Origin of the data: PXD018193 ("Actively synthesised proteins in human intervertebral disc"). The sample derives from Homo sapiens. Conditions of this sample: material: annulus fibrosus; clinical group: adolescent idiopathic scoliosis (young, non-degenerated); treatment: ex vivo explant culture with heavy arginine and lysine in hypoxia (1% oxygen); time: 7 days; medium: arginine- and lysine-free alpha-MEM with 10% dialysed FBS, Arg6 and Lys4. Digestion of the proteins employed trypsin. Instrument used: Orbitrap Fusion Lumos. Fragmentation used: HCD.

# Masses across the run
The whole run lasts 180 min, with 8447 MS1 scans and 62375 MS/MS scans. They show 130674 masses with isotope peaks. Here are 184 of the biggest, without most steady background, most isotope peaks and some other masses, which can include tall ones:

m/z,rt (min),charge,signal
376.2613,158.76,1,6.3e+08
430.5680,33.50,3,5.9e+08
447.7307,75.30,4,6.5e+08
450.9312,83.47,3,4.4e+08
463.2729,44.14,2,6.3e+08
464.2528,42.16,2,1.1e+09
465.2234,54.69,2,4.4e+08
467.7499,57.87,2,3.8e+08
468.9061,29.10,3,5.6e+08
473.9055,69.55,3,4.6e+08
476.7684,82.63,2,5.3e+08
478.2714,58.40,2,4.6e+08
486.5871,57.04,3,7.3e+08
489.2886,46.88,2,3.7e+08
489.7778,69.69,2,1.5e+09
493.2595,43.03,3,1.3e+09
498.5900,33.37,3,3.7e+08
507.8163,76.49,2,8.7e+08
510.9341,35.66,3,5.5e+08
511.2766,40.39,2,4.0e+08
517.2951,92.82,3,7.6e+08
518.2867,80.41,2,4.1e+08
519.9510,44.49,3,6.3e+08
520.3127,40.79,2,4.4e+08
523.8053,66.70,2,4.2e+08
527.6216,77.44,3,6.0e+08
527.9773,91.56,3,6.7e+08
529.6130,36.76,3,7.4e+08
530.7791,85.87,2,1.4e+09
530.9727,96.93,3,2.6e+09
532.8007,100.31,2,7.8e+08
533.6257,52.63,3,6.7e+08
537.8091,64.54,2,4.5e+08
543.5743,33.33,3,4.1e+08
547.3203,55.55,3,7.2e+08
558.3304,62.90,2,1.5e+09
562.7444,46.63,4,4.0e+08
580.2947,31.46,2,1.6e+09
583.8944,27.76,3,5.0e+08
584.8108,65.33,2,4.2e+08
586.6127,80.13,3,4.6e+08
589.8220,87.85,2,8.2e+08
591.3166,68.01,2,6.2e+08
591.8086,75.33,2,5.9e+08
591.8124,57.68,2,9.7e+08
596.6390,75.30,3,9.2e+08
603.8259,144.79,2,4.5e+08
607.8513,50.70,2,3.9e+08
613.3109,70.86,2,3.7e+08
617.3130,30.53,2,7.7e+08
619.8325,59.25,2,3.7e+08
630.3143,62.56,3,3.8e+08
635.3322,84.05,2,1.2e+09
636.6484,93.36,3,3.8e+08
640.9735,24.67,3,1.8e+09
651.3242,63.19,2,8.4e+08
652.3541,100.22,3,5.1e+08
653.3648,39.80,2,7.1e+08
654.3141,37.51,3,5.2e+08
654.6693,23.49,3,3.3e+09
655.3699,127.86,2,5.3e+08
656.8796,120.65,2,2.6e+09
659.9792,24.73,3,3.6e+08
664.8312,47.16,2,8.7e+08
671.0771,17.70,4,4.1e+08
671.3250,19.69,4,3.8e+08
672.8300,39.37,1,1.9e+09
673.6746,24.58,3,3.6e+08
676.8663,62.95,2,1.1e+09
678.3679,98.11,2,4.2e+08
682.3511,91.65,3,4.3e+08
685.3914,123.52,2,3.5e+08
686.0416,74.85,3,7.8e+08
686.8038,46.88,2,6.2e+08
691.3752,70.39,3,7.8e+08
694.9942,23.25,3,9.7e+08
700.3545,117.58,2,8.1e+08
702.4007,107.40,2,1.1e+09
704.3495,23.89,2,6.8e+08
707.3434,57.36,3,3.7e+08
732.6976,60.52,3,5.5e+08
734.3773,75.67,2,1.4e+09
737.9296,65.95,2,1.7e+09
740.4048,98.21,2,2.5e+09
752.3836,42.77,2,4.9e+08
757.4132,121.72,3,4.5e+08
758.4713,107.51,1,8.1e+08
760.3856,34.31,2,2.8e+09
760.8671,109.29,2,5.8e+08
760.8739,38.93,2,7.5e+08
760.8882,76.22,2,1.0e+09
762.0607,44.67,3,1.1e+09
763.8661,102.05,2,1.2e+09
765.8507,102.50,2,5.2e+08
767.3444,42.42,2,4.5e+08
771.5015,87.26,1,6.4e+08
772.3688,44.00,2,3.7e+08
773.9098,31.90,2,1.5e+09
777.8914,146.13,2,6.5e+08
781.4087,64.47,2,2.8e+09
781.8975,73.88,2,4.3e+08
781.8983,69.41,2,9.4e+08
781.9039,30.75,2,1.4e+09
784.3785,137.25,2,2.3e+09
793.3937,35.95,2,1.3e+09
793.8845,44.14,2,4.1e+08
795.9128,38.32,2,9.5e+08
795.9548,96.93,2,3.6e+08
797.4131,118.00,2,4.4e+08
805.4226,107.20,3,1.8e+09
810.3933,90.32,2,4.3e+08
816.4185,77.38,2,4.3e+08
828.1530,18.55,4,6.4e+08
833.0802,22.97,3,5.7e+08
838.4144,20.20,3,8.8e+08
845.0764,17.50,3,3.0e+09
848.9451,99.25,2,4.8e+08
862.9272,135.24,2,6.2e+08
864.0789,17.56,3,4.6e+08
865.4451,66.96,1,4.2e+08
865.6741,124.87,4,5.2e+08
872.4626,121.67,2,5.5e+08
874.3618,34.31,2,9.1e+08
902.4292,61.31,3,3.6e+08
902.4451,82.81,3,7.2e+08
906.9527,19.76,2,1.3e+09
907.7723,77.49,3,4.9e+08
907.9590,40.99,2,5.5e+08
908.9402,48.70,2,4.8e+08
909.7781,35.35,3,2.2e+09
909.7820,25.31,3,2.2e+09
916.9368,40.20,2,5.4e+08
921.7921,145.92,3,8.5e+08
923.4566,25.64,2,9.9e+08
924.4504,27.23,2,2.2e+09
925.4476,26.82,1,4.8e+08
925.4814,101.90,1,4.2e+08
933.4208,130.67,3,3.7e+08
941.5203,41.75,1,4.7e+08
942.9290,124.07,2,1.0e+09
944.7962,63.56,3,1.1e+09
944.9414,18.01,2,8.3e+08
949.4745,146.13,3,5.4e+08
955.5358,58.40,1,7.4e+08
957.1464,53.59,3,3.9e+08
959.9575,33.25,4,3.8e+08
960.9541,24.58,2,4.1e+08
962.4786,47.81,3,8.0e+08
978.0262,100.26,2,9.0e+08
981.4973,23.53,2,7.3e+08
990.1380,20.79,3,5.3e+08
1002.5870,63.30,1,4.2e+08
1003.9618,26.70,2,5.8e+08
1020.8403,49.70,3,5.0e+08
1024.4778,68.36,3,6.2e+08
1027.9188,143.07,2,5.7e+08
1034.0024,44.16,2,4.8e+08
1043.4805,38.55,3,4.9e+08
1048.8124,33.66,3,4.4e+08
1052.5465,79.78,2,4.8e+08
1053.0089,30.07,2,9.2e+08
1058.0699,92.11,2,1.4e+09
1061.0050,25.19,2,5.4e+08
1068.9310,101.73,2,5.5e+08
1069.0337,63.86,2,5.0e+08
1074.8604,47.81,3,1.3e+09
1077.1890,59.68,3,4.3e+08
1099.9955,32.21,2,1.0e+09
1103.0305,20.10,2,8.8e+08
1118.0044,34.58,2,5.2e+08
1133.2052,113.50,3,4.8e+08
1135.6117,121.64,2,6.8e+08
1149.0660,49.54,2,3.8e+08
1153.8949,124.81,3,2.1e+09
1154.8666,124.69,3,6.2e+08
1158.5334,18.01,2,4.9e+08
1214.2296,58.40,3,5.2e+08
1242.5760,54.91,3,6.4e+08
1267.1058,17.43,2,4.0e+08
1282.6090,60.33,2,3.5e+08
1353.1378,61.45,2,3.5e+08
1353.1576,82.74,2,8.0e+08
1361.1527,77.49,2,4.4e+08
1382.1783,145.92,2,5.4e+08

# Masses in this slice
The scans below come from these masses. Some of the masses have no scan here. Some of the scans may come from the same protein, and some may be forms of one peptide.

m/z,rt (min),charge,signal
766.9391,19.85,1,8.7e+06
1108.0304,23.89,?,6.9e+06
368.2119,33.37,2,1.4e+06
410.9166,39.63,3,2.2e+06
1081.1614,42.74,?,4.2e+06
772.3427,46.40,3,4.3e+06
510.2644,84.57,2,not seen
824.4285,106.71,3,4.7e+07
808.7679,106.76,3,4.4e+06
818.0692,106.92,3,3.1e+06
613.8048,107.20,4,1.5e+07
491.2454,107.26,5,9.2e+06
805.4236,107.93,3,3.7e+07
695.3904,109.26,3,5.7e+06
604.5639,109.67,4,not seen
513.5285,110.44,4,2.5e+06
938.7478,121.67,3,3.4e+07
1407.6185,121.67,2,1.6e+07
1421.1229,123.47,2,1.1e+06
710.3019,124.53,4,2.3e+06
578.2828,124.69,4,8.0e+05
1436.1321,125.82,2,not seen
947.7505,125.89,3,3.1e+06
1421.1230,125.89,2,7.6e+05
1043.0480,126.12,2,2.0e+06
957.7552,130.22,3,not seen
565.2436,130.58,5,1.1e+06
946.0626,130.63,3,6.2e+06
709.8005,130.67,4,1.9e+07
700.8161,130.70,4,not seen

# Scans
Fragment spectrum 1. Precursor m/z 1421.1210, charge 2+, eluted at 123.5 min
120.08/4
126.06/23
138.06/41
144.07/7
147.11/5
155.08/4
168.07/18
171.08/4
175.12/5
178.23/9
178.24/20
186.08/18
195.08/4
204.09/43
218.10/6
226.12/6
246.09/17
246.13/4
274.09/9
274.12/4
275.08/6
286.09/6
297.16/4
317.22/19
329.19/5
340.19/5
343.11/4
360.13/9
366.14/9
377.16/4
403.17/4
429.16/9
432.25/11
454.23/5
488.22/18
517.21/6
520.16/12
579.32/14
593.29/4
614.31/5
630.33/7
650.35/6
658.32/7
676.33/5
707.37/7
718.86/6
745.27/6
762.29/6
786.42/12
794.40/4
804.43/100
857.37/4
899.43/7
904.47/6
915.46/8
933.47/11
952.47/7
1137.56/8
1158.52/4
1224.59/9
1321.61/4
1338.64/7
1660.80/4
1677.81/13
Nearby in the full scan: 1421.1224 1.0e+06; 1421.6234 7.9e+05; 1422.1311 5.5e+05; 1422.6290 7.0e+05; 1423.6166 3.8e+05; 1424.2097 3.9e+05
Potential peptides: no reliable match

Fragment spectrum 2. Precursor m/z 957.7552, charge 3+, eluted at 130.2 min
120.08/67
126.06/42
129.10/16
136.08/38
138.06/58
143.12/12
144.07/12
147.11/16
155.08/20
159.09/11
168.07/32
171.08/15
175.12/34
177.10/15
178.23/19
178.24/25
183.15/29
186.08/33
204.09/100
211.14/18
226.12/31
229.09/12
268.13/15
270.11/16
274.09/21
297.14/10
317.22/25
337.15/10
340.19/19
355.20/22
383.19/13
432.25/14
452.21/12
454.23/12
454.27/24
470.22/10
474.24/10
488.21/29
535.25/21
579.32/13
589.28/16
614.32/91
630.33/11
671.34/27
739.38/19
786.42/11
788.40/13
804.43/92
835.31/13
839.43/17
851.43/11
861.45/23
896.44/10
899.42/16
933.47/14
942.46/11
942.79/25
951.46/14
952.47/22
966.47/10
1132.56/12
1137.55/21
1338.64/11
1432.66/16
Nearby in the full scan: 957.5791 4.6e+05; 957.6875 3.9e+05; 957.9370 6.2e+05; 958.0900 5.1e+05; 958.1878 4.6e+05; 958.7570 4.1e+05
Potential peptides:
1. (+57.02)-NM(+15.99)NC(+57.02)IEMGGNPLENSGFEPGAFDGLK, probability 20%
2. NM(+15.99)NC(+57.02)IE(+57.02)MGGNPLENSGFEPGAFDGLK, probability 10%
Source protein: Biglycan (BGN, P21810), if the peptide is right
Interpreted peaks for the first candidate:
* 120.08 = immonium F
* 129.10 = y(1)-H2O
* 147.11 = y(1)
* 226.12 = int(PGA)
* 229.09 = int(GGN)
* 317.22 = y(3)
* 340.19 = int(PLE)
* 432.25 = y(4)
* 454.23 = int(NPLE)
* 488.21 = int(PGAFD)
* 579.32 = y(5)
* 786.42 = y(8)-H2O
* 804.43 = y(8)
* 835.31 = b(6)
* 896.44 = y(17)++
* 933.47 = y(9)
* 1137.55 = y(11)
* 1338.64 = y(13)

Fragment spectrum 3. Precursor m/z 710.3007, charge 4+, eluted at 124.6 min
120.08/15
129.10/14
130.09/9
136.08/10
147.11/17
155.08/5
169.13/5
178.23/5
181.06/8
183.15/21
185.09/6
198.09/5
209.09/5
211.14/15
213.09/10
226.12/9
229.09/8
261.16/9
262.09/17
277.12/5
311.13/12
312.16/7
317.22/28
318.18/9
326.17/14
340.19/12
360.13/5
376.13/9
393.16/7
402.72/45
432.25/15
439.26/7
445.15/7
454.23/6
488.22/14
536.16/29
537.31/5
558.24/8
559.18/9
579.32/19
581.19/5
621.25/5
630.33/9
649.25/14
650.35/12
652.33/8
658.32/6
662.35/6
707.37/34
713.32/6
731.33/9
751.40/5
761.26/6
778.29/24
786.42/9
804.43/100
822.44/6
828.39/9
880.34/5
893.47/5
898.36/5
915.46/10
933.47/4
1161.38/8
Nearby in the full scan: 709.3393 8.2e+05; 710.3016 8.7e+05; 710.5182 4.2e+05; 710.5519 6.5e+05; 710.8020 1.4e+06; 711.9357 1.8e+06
Potential peptides:
1. NM(+15.99)NC(+57.02)IEMGGNPLENSGFEPGAFDGLK and an aluminium ion in place of three protons (+23.958 Da), position not fixed by the fragments, probability 90%
Source protein: Biglycan (BGN, P21810)
Interpreted peaks:
* 120.08 = immonium F
* 129.10 = y(1)-H2O
* 130.09 = y(1)-NH3
* 147.11 = y(1)
* 155.08 = int(PG)
* 183.15 = int(PL-CO)
* 198.09 = b(2)-CH4SO
* 211.14 = int(PL)
* 226.12 = int(PGA)
* 229.09 = int(GGN)
* 262.09 = b(2)
* 277.12 = int(FE)
* 317.22 = y(3)
* 340.19 = int(PLE)
* 360.13 = int(MGGN)
* 376.13 = b(3)
* 402.72 = y(8)++
* 432.25 = y(4)
* 454.23 = int(NPLE)
* 488.22 = int(PGAFD)
* 536.16 = b(4)
* 579.32 = y(5)
* 621.25 = a(5)
* 649.25 = b(5)
* 650.35 = y(6)
* 707.37 = y(7)
* 786.42 = y(8)-H2O
* 804.43 = y(8)
* 915.46 = y(9)-H2O
* 933.47 = y(9)
* 1161.38 = b(10)

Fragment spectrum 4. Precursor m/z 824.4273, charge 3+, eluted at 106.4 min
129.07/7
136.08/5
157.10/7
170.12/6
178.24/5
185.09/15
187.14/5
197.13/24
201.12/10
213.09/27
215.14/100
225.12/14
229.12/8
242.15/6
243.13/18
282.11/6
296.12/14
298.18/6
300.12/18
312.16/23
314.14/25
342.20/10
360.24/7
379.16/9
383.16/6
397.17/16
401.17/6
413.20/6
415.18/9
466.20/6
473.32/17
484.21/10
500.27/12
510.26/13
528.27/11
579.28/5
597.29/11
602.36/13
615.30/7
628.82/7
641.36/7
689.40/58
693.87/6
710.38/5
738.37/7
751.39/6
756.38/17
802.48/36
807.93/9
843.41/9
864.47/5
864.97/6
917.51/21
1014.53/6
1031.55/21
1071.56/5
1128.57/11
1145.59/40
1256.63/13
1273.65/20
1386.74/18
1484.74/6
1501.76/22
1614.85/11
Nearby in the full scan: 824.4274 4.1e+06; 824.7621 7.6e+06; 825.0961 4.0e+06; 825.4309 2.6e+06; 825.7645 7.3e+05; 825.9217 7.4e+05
Potential peptides: no peptide assigned

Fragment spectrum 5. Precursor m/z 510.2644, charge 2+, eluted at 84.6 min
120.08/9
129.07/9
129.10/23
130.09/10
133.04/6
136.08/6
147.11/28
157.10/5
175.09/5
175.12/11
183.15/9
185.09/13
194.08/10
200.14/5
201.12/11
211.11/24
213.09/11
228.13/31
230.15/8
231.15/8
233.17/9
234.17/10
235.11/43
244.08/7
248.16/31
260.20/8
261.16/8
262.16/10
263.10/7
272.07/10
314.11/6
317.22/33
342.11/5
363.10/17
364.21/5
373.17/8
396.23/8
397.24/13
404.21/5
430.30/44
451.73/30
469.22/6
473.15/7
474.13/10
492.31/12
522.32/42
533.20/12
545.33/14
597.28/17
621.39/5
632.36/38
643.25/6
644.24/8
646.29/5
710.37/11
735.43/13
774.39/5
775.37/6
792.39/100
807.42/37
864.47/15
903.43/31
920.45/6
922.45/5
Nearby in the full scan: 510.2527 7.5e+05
Potential peptides:
1. VQC(+57.02)SDLGLK, probability 99%
Source protein: Biglycan (BGN, P21810)
Interpreted peaks:
* 129.10 = y(1)-H2O
* 130.09 = y(1)-NH3
* 133.04 = immonium C(cam)
* 147.11 = y(1)
* 200.14 = a(2)
* 211.11 = b(2)-NH3
* 228.13 = b(2)
* 260.20 = y(2)
* 317.22 = y(3)
* 363.10 = int(C(+57.02)SD)
* 373.17 = int(SDLG)
* 430.30 = y(4)
* 451.73 = y(8)-H2O++
* 545.33 = y(5)
* 632.36 = y(6)
* 774.39 = y(7)-H2O
* 775.37 = y(7)-NH3
* 792.39 = y(7)
* 903.43 = y(8)-NH3
* 920.45 = y(8)

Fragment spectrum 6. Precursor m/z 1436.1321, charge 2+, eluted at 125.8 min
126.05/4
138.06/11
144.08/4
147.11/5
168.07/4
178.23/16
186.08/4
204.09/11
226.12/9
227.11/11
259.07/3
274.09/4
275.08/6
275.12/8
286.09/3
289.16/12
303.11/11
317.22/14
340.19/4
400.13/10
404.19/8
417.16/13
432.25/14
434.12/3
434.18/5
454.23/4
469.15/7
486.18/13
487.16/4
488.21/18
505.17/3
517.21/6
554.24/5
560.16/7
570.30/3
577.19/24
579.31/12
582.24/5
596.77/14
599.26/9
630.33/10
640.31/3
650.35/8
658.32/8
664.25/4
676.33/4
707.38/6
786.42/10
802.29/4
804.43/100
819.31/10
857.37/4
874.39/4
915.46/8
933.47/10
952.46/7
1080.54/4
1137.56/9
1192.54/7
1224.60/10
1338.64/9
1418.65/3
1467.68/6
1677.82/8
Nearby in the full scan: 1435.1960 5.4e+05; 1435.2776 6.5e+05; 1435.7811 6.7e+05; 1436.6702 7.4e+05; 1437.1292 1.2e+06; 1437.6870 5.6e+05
Against scan 3, the neutral mass is about 33.08 Da heavier. Recurring here: that scan's y(1), y(3), y(4), y(5), y(6), y(7), y(8) and y(9).
Potential peptides:
1. (+57.02)-NMNC(+57.02)IEM(+15.99)GGNPLENSGFEPGAFDGLK, probability 60%
2. NM(+57.02)NC(+57.02)IEM(+15.99)GGNPLENSGFEPGAFDGLK, probability 10%
Source protein: Biglycan (BGN, P21810), if the peptide is right
Interpreted peaks for the first candidate:
* 144.08 = a(1)
* 147.11 = y(1)
* 226.12 = int(PGA)
* 275.08 = int(NC(+57.02))
* 275.12 = a(2)
* 286.09 = b(2)-NH3
* 303.11 = b(2)
* 317.22 = y(3)
* 340.19 = int(PLE)
* 400.13 = b(3)-NH3
* 417.16 = b(3)
* 432.25 = y(4)
* 454.23 = int(NPLE)
* 488.21 = int(PGAFD)
* 517.21 = int(NC(+57.02)IE)
* 560.16 = b(4)-NH3
* 577.19 = b(4)
* 579.31 = y(5)
* 650.35 = y(6)
* 707.38 = y(7)
* 786.42 = y(8)-H2O
* 802.29 = b(6)-NH3
* 804.43 = y(8)
* 819.31 = b(6)
* 915.46 = y(9)-H2O
* 933.47 = y(9)
* 1080.54 = y(10)
* 1137.56 = y(11)
* 1224.60 = y(12)
* 1338.64 = y(13)
* 1467.68 = y(14)
* 1677.82 = y(16)

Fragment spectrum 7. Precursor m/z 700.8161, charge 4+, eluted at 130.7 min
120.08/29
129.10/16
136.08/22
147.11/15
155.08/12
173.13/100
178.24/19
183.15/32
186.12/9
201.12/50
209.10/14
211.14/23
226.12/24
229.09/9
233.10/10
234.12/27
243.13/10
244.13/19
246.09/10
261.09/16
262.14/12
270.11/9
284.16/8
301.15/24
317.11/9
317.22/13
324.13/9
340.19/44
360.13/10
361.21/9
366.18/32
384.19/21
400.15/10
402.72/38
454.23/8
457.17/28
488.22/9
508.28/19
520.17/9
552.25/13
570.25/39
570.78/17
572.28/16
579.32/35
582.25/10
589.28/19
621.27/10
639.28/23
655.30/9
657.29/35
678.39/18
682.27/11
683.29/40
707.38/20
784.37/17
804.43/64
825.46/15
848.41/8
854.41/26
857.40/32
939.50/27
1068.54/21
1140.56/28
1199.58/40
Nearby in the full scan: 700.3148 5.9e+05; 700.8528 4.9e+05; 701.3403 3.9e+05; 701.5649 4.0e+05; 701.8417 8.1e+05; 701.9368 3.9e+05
Potential peptides:
1. NMNC(+57.02)IEMGGNPLENSGFEPGAFDGLK selected as M+2, probability 90%
Source protein: Biglycan (BGN, P21810)
Interpreted peaks:
* 120.08 = immonium F
* 129.10 = y(1)-H2O
* 147.11 = y(1)
* 246.09 = b(2)
* 317.22 = y(3)
* 360.13 = b(3)
* 402.72 = y(8)++
* 520.17 = b(4)
* 579.32 = y(5)
* 707.38 = y(7)
* 804.43 = y(8)

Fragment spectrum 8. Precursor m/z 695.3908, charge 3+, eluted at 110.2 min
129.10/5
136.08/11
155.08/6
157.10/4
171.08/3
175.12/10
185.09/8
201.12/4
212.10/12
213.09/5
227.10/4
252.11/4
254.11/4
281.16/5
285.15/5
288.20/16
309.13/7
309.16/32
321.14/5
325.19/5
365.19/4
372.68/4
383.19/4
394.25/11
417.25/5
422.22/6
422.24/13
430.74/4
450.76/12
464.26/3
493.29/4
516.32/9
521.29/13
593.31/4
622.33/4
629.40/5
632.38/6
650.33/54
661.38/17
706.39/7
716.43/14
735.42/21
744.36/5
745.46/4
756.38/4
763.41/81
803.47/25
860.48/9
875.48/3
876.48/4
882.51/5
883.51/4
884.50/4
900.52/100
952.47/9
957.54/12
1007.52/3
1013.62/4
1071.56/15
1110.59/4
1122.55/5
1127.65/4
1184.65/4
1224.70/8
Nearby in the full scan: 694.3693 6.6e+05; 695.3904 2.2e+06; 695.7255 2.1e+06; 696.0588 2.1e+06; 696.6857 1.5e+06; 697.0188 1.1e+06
Potential peptides:
1. (+57.02)-NHLVEIPPNLPSSLVELR, probability 55%
2. NH(+57.02)LVEIPPNLPSSLVELR, probability 15%
Source protein: Biglycan (BGN, P21810), if the peptide is right
Interpreted peaks for the first candidate:
* 157.10 = int(PS-CO)
* 175.12 = y(1)
* 185.09 = int(PS)
* 201.12 = int(SL)
* 212.10 = int(PN)
* 288.20 = y(2)
* 309.13 = b(2)
* 309.16 = int(PPN)
* 325.19 = int(PNL)
* 417.25 = y(3)
* 422.22 = b(3)
* 422.24 = int(IPPN)
* 430.74 = b(7)++
* 450.76 = y(8)++
* 493.29 = a(4)
* 516.32 = y(4)
* 521.29 = b(4)
* 622.33 = a(5)
* 629.40 = y(5)
* 650.33 = b(5)
* 661.38 = y(12)++
* 716.43 = y(6)
* 735.42 = a(6)
* 763.41 = b(6)
* 803.47 = y(7)
* 882.51 = y(8)-H2O
* 900.52 = y(8)
* 1071.56 = b(9)
* 1127.65 = y(10)
* 1184.65 = b(10)
* 1224.70 = y(11)

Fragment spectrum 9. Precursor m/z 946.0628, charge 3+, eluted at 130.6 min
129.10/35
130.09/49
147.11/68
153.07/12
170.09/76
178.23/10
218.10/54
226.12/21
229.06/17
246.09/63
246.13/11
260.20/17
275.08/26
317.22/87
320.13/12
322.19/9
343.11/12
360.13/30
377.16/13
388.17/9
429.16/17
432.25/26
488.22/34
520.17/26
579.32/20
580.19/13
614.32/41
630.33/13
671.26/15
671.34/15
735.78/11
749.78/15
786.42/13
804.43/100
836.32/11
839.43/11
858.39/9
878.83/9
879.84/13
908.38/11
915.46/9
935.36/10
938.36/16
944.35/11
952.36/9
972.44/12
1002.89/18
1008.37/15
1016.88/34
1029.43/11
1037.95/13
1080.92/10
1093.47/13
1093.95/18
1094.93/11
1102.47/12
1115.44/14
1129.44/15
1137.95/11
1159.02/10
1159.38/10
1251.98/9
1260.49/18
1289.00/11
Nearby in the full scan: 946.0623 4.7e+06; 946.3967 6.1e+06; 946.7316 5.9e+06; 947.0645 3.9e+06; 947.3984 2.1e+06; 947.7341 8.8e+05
Compared with scan 3, this peptide measures about 2.01 Da lighter. The peaks in common include scan 3's y(1), y(3), y(4), y(5) and y(8).
Potential peptides:
1. NMNC(+57.02)IEMGGNPLENSGFEPGAFDGLK and a calcium ion in place of two protons (+37.947 Da), position not fixed by the fragments, probability 90%
Source protein: Biglycan (BGN, P21810)
Interpreted peaks:
* 129.10 = y(1)-H2O
* 130.09 = y(1)-NH3
* 147.11 = y(1)
* 218.10 = a(2)
* 226.12 = int(PGA)
* 229.06 = b(2)-NH3
* 246.09 = b(2)
* 260.20 = y(2)
* 275.08 = int(NC(+57.02))
* 317.22 = y(3)
* 320.13 = int(FDG)
* 343.11 = b(3)-NH3
* 360.13 = b(3)
* 388.17 = int(NC(+57.02)I)
* 432.25 = y(4)
* 488.22 = int(PGAFD)
* 520.17 = b(4)
* 579.32 = y(5)
* 786.42 = y(8)-H2O
* 804.43 = y(8)
* 858.39 = y(16)++
* 915.46 = y(9)-H2O
* 972.44 = y(19)++
* 1029.43 = y(20)-NH3++
* 1037.95 = y(20)++
* 1093.47 = y(21)-H2O++
* 1093.95 = y(21)-NH3++
* 1102.47 = y(21)++
* 1159.02 = y(22)++

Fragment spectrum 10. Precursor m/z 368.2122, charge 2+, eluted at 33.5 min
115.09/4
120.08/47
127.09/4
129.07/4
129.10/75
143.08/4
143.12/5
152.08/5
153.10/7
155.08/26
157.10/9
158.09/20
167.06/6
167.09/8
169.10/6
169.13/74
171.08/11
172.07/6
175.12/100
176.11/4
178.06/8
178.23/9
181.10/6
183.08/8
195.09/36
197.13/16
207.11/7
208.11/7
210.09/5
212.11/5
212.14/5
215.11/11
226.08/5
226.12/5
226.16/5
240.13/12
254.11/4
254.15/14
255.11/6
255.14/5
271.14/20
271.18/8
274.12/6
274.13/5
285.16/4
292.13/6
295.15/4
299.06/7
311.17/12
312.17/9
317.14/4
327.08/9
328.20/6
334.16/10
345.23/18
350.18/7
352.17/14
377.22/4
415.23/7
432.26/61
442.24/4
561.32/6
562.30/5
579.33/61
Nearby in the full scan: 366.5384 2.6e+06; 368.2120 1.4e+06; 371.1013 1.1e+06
Potential peptides:
1. GVFSGLR, probability 65%
Source protein: Biglycan (BGN, P21810) (or a close relative), if the peptide is right
Interpreted peaks:
* 120.08 = immonium F
* 129.10 = a(2)
* 157.10 = b(2)
* 158.09 = y(1)-NH3
* 175.12 = y(1)
* 271.18 = y(2)-NH3
* 292.13 = int(FSG)
* 328.20 = y(3)-NH3
* 345.23 = y(3)
* 415.23 = y(4)-NH3
* 432.26 = y(4)
* 561.32 = y(5)-H2O
* 562.30 = y(5)-NH3
* 579.33 = y(5)

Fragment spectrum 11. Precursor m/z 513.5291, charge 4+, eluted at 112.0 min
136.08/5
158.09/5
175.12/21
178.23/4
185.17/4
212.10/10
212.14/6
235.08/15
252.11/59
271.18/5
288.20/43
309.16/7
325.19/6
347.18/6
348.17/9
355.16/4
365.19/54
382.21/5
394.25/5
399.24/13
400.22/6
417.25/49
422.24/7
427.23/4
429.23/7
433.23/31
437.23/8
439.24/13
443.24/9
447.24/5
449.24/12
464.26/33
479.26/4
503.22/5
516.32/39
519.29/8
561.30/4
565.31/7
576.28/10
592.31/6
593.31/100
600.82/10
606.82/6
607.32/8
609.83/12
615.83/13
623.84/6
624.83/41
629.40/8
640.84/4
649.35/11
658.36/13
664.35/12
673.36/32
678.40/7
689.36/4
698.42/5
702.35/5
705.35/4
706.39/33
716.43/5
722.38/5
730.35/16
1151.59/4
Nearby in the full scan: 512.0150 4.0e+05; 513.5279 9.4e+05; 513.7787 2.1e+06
Potential peptides: unidentified

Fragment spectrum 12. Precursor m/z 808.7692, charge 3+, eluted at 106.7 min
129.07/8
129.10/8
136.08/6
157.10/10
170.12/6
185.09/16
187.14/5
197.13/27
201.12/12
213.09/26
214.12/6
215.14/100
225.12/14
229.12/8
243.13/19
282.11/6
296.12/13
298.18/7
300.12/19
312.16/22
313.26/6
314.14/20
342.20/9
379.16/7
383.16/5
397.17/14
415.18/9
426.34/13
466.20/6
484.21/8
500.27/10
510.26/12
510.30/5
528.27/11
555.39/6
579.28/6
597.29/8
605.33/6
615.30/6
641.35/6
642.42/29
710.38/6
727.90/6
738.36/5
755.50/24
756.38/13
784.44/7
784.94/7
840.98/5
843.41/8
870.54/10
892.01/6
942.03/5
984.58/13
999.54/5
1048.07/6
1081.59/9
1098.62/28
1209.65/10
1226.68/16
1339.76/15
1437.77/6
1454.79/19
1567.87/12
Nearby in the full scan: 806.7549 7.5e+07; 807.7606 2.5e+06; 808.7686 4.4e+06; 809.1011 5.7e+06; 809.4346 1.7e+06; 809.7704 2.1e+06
Potential peptides:
1. EISPDTTLLDLQNNDISELR(+6.02)K(+4.03), probability 99%
Source protein: Biglycan (BGN, P21810)
Interpreted peaks:
* 157.10 = int(SP-CO)
* 185.09 = int(SP)
* 201.12 = int(IS)
* 213.09 = int(PD)
* 215.14 = a(2)
* 225.12 = b(2)-H2O
* 229.12 = int(LD)
* 243.13 = b(2)
* 282.11 = int(SPD-H2O)
* 296.12 = int(PDT-H2O)
* 298.18 = int(ISP)
* 300.12 = int(SPD)
* 312.16 = b(3)-H2O
* 313.26 = y(2)
* 314.14 = int(PDT)
* 342.20 = int(LLD)
* 415.18 = int(PDTT)
* 426.34 = y(3)
* 528.27 = int(PDTTL)
* 555.39 = y(4)
* 605.33 = y(10)-NH3++
* 641.35 = int(PDTTLL)
* 642.42 = y(5)
* 727.90 = y(12)++
* 755.50 = y(6)
* 784.44 = y(13)++
* 784.94 = y(13)++ iso1
* 840.98 = y(14)++
* 870.54 = y(7)
* 942.03 = y(16)++
* 984.58 = y(8)
* 999.54 = y(17)++
* 1048.07 = y(18)++
* 1081.59 = y(9)-NH3
* 1098.62 = y(9)
* 1209.65 = y(10)-NH3
* 1226.68 = y(10)
* 1339.76 = y(11)
* 1437.77 = y(12)-NH3
* 1454.79 = y(12)
* 1567.87 = y(13)

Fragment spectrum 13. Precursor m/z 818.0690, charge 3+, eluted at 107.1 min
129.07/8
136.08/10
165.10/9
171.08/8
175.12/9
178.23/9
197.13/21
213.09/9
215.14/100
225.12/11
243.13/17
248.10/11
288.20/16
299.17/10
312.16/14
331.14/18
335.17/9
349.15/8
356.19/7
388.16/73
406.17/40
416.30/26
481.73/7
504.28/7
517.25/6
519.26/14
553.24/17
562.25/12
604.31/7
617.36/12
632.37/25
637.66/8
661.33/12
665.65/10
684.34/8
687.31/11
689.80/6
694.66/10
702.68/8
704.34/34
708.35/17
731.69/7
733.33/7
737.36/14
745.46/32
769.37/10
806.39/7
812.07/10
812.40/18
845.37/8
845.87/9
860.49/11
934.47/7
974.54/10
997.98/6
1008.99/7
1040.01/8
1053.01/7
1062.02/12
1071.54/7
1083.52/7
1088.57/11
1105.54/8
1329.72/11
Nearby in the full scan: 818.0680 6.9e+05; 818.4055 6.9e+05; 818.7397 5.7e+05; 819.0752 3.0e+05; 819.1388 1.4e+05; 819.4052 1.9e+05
Potential peptides:
1. EISPDTTLLDLQNNDISELRK, carrying a calcium ion in place of two protons (+37.947 Da) at an undetermined site, probability 40%
Source protein: Biglycan (BGN, P21810), if the peptide is right
Interpreted peaks:
* 215.14 = a(2)
* 225.12 = b(2)-H2O
* 243.13 = b(2)
* 312.16 = b(3)-H2O
* 356.19 = int(LQN)
* 416.30 = y(3)
* 632.37 = y(5)
* 708.35 = y(18)+++
* 737.36 = y(19)+++
* 745.46 = y(6)
* 812.07 = prec-H2O+++
* 812.40 = prec-NH3+++
* 860.49 = y(7)
* 974.54 = y(8)
* 1053.01 = y(18)-H2O++
* 1062.02 = y(18)++
* 1071.54 = y(9)-NH3
* 1088.57 = y(9)
* 1105.54 = y(19)++
* 1329.72 = y(11)

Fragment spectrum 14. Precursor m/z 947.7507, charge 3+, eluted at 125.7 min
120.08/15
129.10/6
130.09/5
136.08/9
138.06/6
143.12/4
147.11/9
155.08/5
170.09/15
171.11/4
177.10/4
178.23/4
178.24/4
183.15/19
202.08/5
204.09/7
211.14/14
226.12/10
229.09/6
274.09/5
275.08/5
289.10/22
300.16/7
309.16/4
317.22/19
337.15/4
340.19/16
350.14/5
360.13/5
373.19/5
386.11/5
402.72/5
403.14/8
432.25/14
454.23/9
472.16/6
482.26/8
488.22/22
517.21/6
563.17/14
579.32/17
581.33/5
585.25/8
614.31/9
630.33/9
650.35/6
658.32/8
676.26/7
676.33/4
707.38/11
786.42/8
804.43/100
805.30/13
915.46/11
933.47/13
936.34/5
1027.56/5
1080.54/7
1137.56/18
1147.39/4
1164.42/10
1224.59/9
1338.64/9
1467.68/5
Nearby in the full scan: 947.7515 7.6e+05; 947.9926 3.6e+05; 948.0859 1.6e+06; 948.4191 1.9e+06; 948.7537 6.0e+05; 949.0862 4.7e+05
Against scan 9, the neutral mass is about 5.06 Da heavier. Recurring here: that scan's y(1), y(3), y(4), y(5) and y(8).
Potential peptides:
1. (+43.01)-NMNC(+57.02)IEMGGNPLENSGFEPGAFDGLK, probability 90%
Source protein: Biglycan (BGN, P21810)
Interpreted peaks:
* 120.08 = immonium F
* 129.10 = y(1)-H2O
* 130.09 = y(1)-NH3
* 143.12 = int(GL-CO)
* 147.11 = y(1)
* 155.08 = int(PG)
* 171.11 = int(GL)
* 183.15 = int(PL-CO)
* 202.08 = int(NS)
* 211.14 = int(PL)
* 226.12 = int(PGA)
* 229.09 = int(GGN)
* 275.08 = int(NC(+57.02))
* 289.10 = b(2)
* 317.22 = y(3)
* 340.19 = int(PLE)
* 360.13 = int(MGGN)
* 373.19 = int(PGAF)
* 386.11 = b(3)-NH3
* 402.72 = y(8)++
* 403.14 = b(3)
* 432.25 = y(4)
* 454.23 = int(NPLE)
* 488.22 = int(PGAFD)
* 517.21 = int(NC(+57.02)IE)
* 563.17 = b(4)
* 579.32 = y(5)
* 650.35 = y(6)
* 676.26 = b(5)
* 707.38 = y(7)
* 786.42 = y(8)-H2O
* 804.43 = y(8)
* 805.30 = b(6)
* 915.46 = y(9)-H2O
* 933.47 = y(9)
* 936.34 = b(7)
* 1080.54 = y(10)
* 1137.56 = y(11)
* 1147.39 = b(10)-NH3
* 1164.42 = b(10)
* 1224.59 = y(12)
* 1338.64 = y(13)
* 1467.68 = y(14)

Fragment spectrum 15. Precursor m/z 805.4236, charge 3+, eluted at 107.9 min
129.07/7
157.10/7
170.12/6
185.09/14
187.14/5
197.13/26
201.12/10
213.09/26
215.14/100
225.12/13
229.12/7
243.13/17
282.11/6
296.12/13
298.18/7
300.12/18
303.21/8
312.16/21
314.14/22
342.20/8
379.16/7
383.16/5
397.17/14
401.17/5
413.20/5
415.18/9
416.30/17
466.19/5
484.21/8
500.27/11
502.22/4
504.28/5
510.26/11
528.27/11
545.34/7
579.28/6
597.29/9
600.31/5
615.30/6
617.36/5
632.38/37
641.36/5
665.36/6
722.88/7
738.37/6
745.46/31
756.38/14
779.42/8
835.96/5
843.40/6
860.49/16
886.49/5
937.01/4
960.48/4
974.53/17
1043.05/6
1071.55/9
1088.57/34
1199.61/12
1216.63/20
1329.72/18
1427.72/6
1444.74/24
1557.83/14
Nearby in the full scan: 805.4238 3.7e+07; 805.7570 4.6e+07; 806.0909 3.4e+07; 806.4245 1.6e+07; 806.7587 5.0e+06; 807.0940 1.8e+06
Against scan 12, this peptide measures about 10.04 Da lighter. Shared peaks include that scan's b(2). Moved by the same mass: that scan's y(2) to 303.21, y(3) to 416.30, y(4) to 545.34, y(5) to 632.38, y(6) to 745.46.
Potential peptides:
1. EISPDTTLLDLQNNDISELRK, probability 99%
Source protein: Biglycan (BGN, P21810)
Interpreted peaks:
* 157.10 = int(SP-CO)
* 185.09 = int(SP)
* 201.12 = int(IS)
* 213.09 = int(PD)
* 215.14 = a(2)
* 225.12 = b(2)-H2O
* 229.12 = int(LD)
* 243.13 = b(2)
* 282.11 = int(SPD-H2O)
* 296.12 = int(PDT-H2O)
* 298.18 = int(ISP)
* 300.12 = int(SPD)
* 303.21 = y(2)
* 312.16 = b(3)-H2O
* 314.14 = int(PDT)
* 342.20 = int(LLD)
* 401.17 = int(SPDT)
* 413.20 = int(ISPD)
* 415.18 = int(PDTT)
* 416.30 = y(3)
* 528.27 = int(PDTTL)
* 545.34 = y(4)
* 600.31 = y(10)-NH3++
* 632.38 = y(5)
* 665.36 = y(11)++
* 722.88 = y(12)++
* 745.46 = y(6)
* 779.42 = y(13)++
* 835.96 = y(14)++
* 860.49 = y(7)
* 886.49 = y(15)++
* 937.01 = y(16)++
* 974.53 = y(8)
* 1043.05 = y(18)++
* 1071.55 = y(9)-NH3
* 1088.57 = y(9)
* 1199.61 = y(10)-NH3
* 1216.63 = y(10)
* 1329.72 = y(11)
* 1427.72 = y(12)-NH3
* 1444.74 = y(12)
* 1557.83 = y(13)

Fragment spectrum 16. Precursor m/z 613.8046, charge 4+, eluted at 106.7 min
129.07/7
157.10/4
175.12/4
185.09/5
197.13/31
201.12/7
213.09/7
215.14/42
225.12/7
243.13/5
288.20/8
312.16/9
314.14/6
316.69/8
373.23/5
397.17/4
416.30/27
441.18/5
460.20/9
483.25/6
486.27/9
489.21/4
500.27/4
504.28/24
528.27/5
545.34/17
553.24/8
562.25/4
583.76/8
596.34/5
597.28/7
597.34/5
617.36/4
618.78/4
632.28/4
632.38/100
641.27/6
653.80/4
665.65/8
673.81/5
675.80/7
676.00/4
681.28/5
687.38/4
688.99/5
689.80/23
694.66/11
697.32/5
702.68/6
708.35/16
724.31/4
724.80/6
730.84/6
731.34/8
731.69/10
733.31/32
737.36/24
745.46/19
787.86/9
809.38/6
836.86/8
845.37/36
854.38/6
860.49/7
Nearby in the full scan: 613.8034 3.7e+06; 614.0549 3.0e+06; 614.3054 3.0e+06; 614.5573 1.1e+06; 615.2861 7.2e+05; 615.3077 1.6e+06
Potential peptides:
1. EISPDTTLLDLQNNDISELRK + a calcium ion in place of two protons (+37.947 Da) (site open), probability 40%
Source protein: Biglycan (BGN, P21810), if the peptide is right
Interpreted peaks:
* 157.10 = int(SP-CO)
* 185.09 = int(SP)
* 201.12 = int(IS)
* 213.09 = int(PD)
* 215.14 = a(2)
* 225.12 = b(2)-H2O
* 243.13 = b(2)
* 312.16 = b(3)-H2O
* 314.14 = int(PDT)
* 316.69 = y(5)++
* 373.23 = y(6)++
* 416.30 = y(3)
* 486.27 = int(SELR)
* 528.27 = int(PDTTL)
* 545.34 = y(4)
* 632.38 = y(5)
* 676.00 = y(17)+++
* 708.35 = y(18)+++
* 737.36 = y(19)+++
* 745.46 = y(6)
* 860.49 = y(7)

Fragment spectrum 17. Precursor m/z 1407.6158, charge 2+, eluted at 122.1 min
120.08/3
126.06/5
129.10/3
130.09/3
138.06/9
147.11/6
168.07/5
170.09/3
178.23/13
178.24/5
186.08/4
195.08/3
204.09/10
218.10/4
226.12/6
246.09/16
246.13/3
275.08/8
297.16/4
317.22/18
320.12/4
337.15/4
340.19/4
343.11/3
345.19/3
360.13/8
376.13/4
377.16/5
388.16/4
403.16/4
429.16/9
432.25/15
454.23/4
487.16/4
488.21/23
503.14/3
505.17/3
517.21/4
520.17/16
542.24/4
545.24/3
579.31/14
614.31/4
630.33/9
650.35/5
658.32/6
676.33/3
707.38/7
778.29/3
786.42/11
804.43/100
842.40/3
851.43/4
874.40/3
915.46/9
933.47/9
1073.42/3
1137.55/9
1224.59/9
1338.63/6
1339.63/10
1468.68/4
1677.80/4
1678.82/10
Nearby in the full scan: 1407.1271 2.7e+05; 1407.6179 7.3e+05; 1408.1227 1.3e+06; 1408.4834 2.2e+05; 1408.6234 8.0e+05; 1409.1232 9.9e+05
Against scan 3, this peptide measures about 23.96 Da lighter. Shared peaks include scan 3's y(1), y(3), y(4), y(5), y(6), y(7), y(8) and y(9).
Potential peptides:
1. NMNC(+57.02)IEM(+15.99)GGNPLENSGFEPGAFDGLK, probability 99%
Source protein: Biglycan (BGN, P21810)
Interpreted peaks:
* 120.08 = immonium F
* 129.10 = y(1)-H2O
* 130.09 = y(1)-NH3
* 147.11 = y(1)
* 218.10 = a(2)
* 226.12 = int(PGA)
* 246.09 = b(2)
* 275.08 = int(NC(+57.02))
* 317.22 = y(3)
* 320.12 = int(FDG)
* 340.19 = int(PLE)
* 343.11 = b(3)-NH3
* 360.13 = b(3)
* 376.13 = int(M(+15.99)GGN)
* 388.16 = int(NC(+57.02)I)
* 403.16 = int(C(+57.02)IE)
* 432.25 = y(4)
* 454.23 = int(NPLE)
* 488.21 = int(PGAFD)
* 503.14 = b(4)-NH3
* 517.21 = int(NC(+57.02)IE)
* 520.17 = b(4)
* 545.24 = int(PGAFDG)
* 579.31 = y(5)
* 650.35 = y(6)
* 707.38 = y(7)
* 786.42 = y(8)-H2O
* 804.43 = y(8)
* 915.46 = y(9)-H2O
* 933.47 = y(9)
* 1073.42 = b(10)-CH4SO
* 1137.55 = y(11)
* 1224.59 = y(12)
* 1338.63 = y(13)
* 1339.63 = y(13) iso1
* 1677.80 = y(16)

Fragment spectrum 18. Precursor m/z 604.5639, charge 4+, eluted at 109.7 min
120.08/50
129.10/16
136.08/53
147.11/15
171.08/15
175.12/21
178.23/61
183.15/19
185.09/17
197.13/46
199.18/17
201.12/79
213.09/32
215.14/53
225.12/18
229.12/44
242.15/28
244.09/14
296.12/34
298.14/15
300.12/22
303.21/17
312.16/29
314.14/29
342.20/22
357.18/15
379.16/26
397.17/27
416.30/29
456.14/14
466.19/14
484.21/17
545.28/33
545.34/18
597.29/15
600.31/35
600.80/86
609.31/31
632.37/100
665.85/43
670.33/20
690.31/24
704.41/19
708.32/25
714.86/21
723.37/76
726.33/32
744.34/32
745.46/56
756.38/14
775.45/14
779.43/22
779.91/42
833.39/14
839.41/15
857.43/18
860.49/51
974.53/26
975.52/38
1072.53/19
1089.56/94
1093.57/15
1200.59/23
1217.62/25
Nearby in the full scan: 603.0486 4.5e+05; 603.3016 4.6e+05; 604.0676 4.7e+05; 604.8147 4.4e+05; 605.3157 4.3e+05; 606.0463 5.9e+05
Against scan 15, this peptide measures about 0.98 Da heavier. Recurring here: scan 15's y(2), y(3), y(4), y(5), y(6) and y(7). Shifted by that mass, divided by the ion's charge: scan 15's y(8) to 975.52, y(9) to 1089.56, y(10) to 1217.62, y(11)++ to 665.85, y(12)++ to 723.37.
Potential peptides:
1. EISPDTTLLDLQNN(+0.98)DISELRK, probability 60%
2. EISPDTTLLDLQN(+0.98)NDISELRK, probability 35%
Source protein: Biglycan (BGN, P21810)
Interpreted peaks for the first candidate:
* 129.10 = y(1)-H2O
* 147.11 = y(1)
* 185.09 = int(SP)
* 201.12 = int(IS)
* 213.09 = int(PD)
* 215.14 = a(2)
* 225.12 = b(2)-H2O
* 229.12 = int(LD)
* 242.15 = int(LQ)
* 296.12 = int(PDT-H2O)
* 300.12 = int(SPD)
* 303.21 = y(2)
* 312.16 = b(3)-H2O
* 314.14 = int(PDT)
* 342.20 = int(LLD)
* 357.18 = int(DLQ)
* 416.30 = y(3)
* 545.28 = y(9)++
* 545.34 = y(4)
* 600.31 = prec-NH3++++
* 600.80 = y(10)-NH3++
* 609.31 = y(10)++
* 632.37 = y(5)
* 665.85 = y(11)++
* 714.86 = y(12)-NH3++
* 723.37 = y(12)++
* 726.33 = b(7)-H2O
* 744.34 = b(7)
* 745.46 = y(6)
* 779.91 = y(13)++
* 839.41 = b(8)-H2O
* 857.43 = b(8)
* 860.49 = y(7)
* 975.52 = y(8)
* 1072.53 = y(9)-NH3
* 1089.56 = y(9)
* 1200.59 = y(10)-NH3
* 1217.62 = y(10)

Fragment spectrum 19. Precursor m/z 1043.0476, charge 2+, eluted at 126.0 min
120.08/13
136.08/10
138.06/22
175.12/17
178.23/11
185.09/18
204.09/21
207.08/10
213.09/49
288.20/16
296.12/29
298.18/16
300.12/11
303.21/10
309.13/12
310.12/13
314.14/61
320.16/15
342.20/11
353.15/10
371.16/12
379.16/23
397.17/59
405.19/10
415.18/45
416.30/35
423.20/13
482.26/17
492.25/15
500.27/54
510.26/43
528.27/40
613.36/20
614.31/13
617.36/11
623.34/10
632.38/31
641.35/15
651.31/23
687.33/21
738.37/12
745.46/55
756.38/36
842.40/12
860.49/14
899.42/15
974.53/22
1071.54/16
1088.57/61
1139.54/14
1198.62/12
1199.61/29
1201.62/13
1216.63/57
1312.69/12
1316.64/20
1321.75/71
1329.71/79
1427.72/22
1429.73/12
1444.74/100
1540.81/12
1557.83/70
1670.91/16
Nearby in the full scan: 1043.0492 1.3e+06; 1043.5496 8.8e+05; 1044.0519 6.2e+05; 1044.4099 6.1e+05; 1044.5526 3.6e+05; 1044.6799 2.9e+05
Relative to scan 15, the neutral mass is about 329.17 Da lighter. The peaks in common include that scan's y(6), y(7), y(8), y(9), y(10), y(11), y(12) and y(13).
Potential peptides:
1. PDTTLLDLQNNDISELRK, probability 98%
Source protein: Biglycan (BGN, P21810)
Interpreted peaks:
* 185.09 = a(2)
* 213.09 = b(2)
* 296.12 = b(3)-H2O
* 303.21 = y(2)
* 314.14 = b(3)
* 342.20 = int(LLD)
* 397.17 = b(4)-H2O
* 415.18 = b(4)
* 416.30 = y(3)
* 500.27 = a(5)
* 510.26 = b(5)-H2O
* 528.27 = b(5)
* 613.36 = a(6)
* 623.34 = b(6)-H2O
* 632.38 = y(5)
* 641.35 = b(6)
* 738.37 = b(7)-H2O
* 745.46 = y(6)
* 756.38 = b(7)
* 860.49 = y(7)
* 974.53 = y(8)
* 1071.54 = y(9)-NH3
* 1088.57 = y(9)
* 1198.62 = y(10)-H2O
* 1199.61 = y(10)-NH3
* 1216.63 = y(10)
* 1312.69 = y(11)-NH3
* 1329.71 = y(11)
* 1427.72 = y(12)-NH3
* 1444.74 = y(12)
* 1540.81 = y(13)-NH3
* 1557.83 = y(13)
* 1670.91 = y(14)

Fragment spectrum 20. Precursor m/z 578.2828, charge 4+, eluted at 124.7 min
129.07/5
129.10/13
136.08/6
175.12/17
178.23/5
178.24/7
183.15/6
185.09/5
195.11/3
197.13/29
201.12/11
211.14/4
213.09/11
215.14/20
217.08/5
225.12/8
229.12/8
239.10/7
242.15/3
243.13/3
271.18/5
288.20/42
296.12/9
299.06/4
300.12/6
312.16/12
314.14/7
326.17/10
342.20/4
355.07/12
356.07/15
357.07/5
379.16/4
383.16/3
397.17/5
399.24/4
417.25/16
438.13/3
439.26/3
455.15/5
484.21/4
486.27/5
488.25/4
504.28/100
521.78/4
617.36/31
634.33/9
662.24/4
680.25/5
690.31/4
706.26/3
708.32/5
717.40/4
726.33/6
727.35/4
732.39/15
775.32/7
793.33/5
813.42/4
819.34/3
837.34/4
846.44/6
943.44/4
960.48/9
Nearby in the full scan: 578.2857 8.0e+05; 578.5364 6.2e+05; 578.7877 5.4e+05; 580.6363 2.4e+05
Potential peptides: unassigned

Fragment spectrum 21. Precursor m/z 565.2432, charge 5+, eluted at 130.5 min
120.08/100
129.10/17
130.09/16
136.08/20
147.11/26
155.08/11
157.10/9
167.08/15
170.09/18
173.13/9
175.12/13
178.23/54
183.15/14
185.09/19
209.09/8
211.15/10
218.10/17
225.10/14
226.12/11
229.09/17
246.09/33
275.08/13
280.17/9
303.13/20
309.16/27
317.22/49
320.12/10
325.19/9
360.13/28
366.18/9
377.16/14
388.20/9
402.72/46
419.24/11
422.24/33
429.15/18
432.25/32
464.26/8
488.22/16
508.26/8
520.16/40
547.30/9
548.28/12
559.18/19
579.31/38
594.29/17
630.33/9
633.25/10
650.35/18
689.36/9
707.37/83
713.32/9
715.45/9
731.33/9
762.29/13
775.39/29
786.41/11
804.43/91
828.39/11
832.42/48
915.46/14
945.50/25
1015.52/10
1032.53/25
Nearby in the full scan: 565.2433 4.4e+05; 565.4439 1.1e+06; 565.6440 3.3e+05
Potential peptides:
1. NMNC(+57.02)IEMGGNPLENSGFEPGAFDGLK, carrying an aluminium ion in place of three protons (+23.958 Da) at an undetermined site, probability 40%
Source protein: Biglycan (BGN, P21810), if the peptide is right
Interpreted peaks:
* 120.08 = immonium F
* 129.10 = y(1)-H2O
* 130.09 = y(1)-NH3
* 147.11 = y(1)
* 155.08 = int(PG)
* 183.15 = int(PL-CO)
* 211.15 = int(PL)
* 218.10 = a(2)
* 226.12 = int(PGA)
* 229.09 = int(GGN)
* 246.09 = b(2)
* 275.08 = int(NC(+57.02))
* 317.22 = y(3)
* 320.12 = int(FDG)
* 325.19 = int(NPL)
* 360.13 = b(3)
* 402.72 = y(8)++
* 432.25 = y(4)
* 488.22 = int(PGAFD)
* 520.16 = b(4)
* 579.31 = y(5)
* 633.25 = b(5)
* 650.35 = y(6)
* 689.36 = y(7)-H2O
* 707.37 = y(7)
* 786.41 = y(8)-H2O
* 804.43 = y(8)
* 915.46 = y(9)-H2O

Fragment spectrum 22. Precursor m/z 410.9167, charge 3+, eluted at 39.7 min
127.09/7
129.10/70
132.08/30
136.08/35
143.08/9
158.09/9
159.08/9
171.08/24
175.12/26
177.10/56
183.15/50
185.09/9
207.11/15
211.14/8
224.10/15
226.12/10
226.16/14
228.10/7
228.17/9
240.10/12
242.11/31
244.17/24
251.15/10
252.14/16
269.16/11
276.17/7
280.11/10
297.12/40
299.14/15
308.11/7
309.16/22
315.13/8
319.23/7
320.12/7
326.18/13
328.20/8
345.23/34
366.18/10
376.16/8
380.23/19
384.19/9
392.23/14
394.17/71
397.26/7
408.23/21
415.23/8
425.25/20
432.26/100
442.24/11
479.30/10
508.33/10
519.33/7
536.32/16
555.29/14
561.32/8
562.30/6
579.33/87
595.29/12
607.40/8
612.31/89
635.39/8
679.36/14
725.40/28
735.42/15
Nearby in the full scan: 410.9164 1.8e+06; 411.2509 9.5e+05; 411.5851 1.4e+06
Potential peptides: no reliable match

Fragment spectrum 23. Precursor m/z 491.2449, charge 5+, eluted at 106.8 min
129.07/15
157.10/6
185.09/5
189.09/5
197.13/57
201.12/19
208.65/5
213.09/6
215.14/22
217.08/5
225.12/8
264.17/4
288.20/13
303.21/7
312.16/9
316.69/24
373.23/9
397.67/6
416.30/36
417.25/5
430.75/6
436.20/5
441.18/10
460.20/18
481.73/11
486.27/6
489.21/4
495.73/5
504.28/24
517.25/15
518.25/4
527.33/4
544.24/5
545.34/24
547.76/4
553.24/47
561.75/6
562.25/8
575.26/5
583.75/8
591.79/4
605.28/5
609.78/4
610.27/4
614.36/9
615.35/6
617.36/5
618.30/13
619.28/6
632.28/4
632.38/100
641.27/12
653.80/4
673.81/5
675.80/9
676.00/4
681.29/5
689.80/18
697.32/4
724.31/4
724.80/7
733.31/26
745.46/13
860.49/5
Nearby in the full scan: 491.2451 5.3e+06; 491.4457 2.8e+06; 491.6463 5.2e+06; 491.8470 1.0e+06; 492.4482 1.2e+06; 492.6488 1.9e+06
Potential peptides:
1. EISPDTTLLDLQNNDISELRK with a calcium ion in place of two protons (+37.947 Da); the site is not settled, probability 40%
Source protein: Biglycan (BGN, P21810), if the peptide is right
Interpreted peaks:
* 208.65 = y(3)++
* 215.14 = a(2)
* 225.12 = b(2)-H2O
* 264.17 = y(4)-H2O++
* 303.21 = y(2)
* 312.16 = b(3)-H2O
* 316.69 = y(5)++
* 373.23 = y(6)++
* 416.30 = y(3)
* 430.75 = y(7)++
* 486.27 = int(SELR)
* 527.33 = y(4)-H2O
* 545.34 = y(4)
* 614.36 = y(5)-H2O
* 615.35 = y(5)-NH3
* 632.38 = y(5)
* 676.00 = y(17)+++
* 745.46 = y(6)
* 860.49 = y(7)

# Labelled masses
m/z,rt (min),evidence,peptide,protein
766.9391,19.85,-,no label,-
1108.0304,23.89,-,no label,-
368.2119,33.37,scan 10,GVFSGLR (uncertain),"BGN (or a close relative), if the peptide is right"
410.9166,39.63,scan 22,no label,-
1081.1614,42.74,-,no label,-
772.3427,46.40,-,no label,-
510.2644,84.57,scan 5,VQC(+57.02)SDLGLK,BGN
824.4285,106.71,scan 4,no label,-
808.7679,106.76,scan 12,EISPDTTLLDLQNNDISELR(+6.02)K(+4.03),BGN
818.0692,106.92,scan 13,"EISPDTTLLDLQNNDISELRK plus a calcium ion in place of two protons (+37.947 Da), site not determined (only a guess)","BGN, if the peptide is right"
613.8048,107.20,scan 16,EISPDTTLLDLQNNDISELRK with a calcium ion in place of two protons (+37.947 Da); the site is not settled (only a guess),"BGN, if the peptide is right"
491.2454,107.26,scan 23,"EISPDTTLLDLQNNDISELRK plus a calcium ion in place of two protons (+37.947 Da), site not determined (only a guess)","BGN, if the peptide is right"
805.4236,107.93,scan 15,EISPDTTLLDLQNNDISELRK,BGN
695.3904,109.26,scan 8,(+57.02)-NHLVEIPPNLPSSLVELR (uncertain),"BGN, if the peptide is right"
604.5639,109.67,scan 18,EISPDTTLLDLQNN(+0.98)DISELRK (site uncertain),BGN
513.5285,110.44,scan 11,no label,-
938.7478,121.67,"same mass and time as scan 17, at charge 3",NMNC(+57.02)IEM(+15.99)GGNPLENSGFEPGAFDGLK,BGN
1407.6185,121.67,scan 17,NMNC(+57.02)IEM(+15.99)GGNPLENSGFEPGAFDGLK,BGN
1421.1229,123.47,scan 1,no label,-
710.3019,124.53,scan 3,"NM(+15.99)NC(+57.02)IEMGGNPLENSGFEPGAFDGLK, carrying an aluminium ion in place of three protons (+23.958 Da) at an undetermined site",BGN
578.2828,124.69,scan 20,no label,-
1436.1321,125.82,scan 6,(+57.02)-NMNC(+57.02)IEM(+15.99)GGNPLENSGFEPGAFDGLK (uncertain),"BGN, if the peptide is right"
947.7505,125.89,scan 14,(+43.01)-NMNC(+57.02)IEMGGNPLENSGFEPGAFDGLK,BGN
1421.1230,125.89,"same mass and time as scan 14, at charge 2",(+43.01)-NMNC(+57.02)IEMGGNPLENSGFEPGAFDGLK,BGN
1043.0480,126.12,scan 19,PDTTLLDLQNNDISELRK,BGN
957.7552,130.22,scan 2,(+57.02)-NM(+15.99)NC(+57.02)IEMGGNPLENSGFEPGAFDGLK (only a guess),"BGN, if the peptide is right"
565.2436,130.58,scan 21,NMNC(+57.02)IEMGGNPLENSGFEPGAFDGLK + an aluminium ion in place of three protons (+23.958 Da) (site open) (only a guess),"BGN, if the peptide is right"
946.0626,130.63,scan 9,"NMNC(+57.02)IEMGGNPLENSGFEPGAFDGLK plus a calcium ion in place of two protons (+37.947 Da), site not determined",BGN
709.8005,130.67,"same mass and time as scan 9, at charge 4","NMNC(+57.02)IEMGGNPLENSGFEPGAFDGLK, carrying a calcium ion in place of two protons (+37.947 Da) at an undetermined site",BGN
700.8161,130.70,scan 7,NMNC(+57.02)IEMGGNPLENSGFEPGAFDGLK selected as M+2,BGN

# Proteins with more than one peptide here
- Scans 3, 5, 7, 9, 12, 14, 15, 17, 18 and 19: 4 peptides of Biglycan (BGN, P21810). These scans cover residues 74-82, 87-107 and 184-209 of its 368 residues. Scans 2, 6, 8, 10, 13, 16, 21 and 23 may belong here too.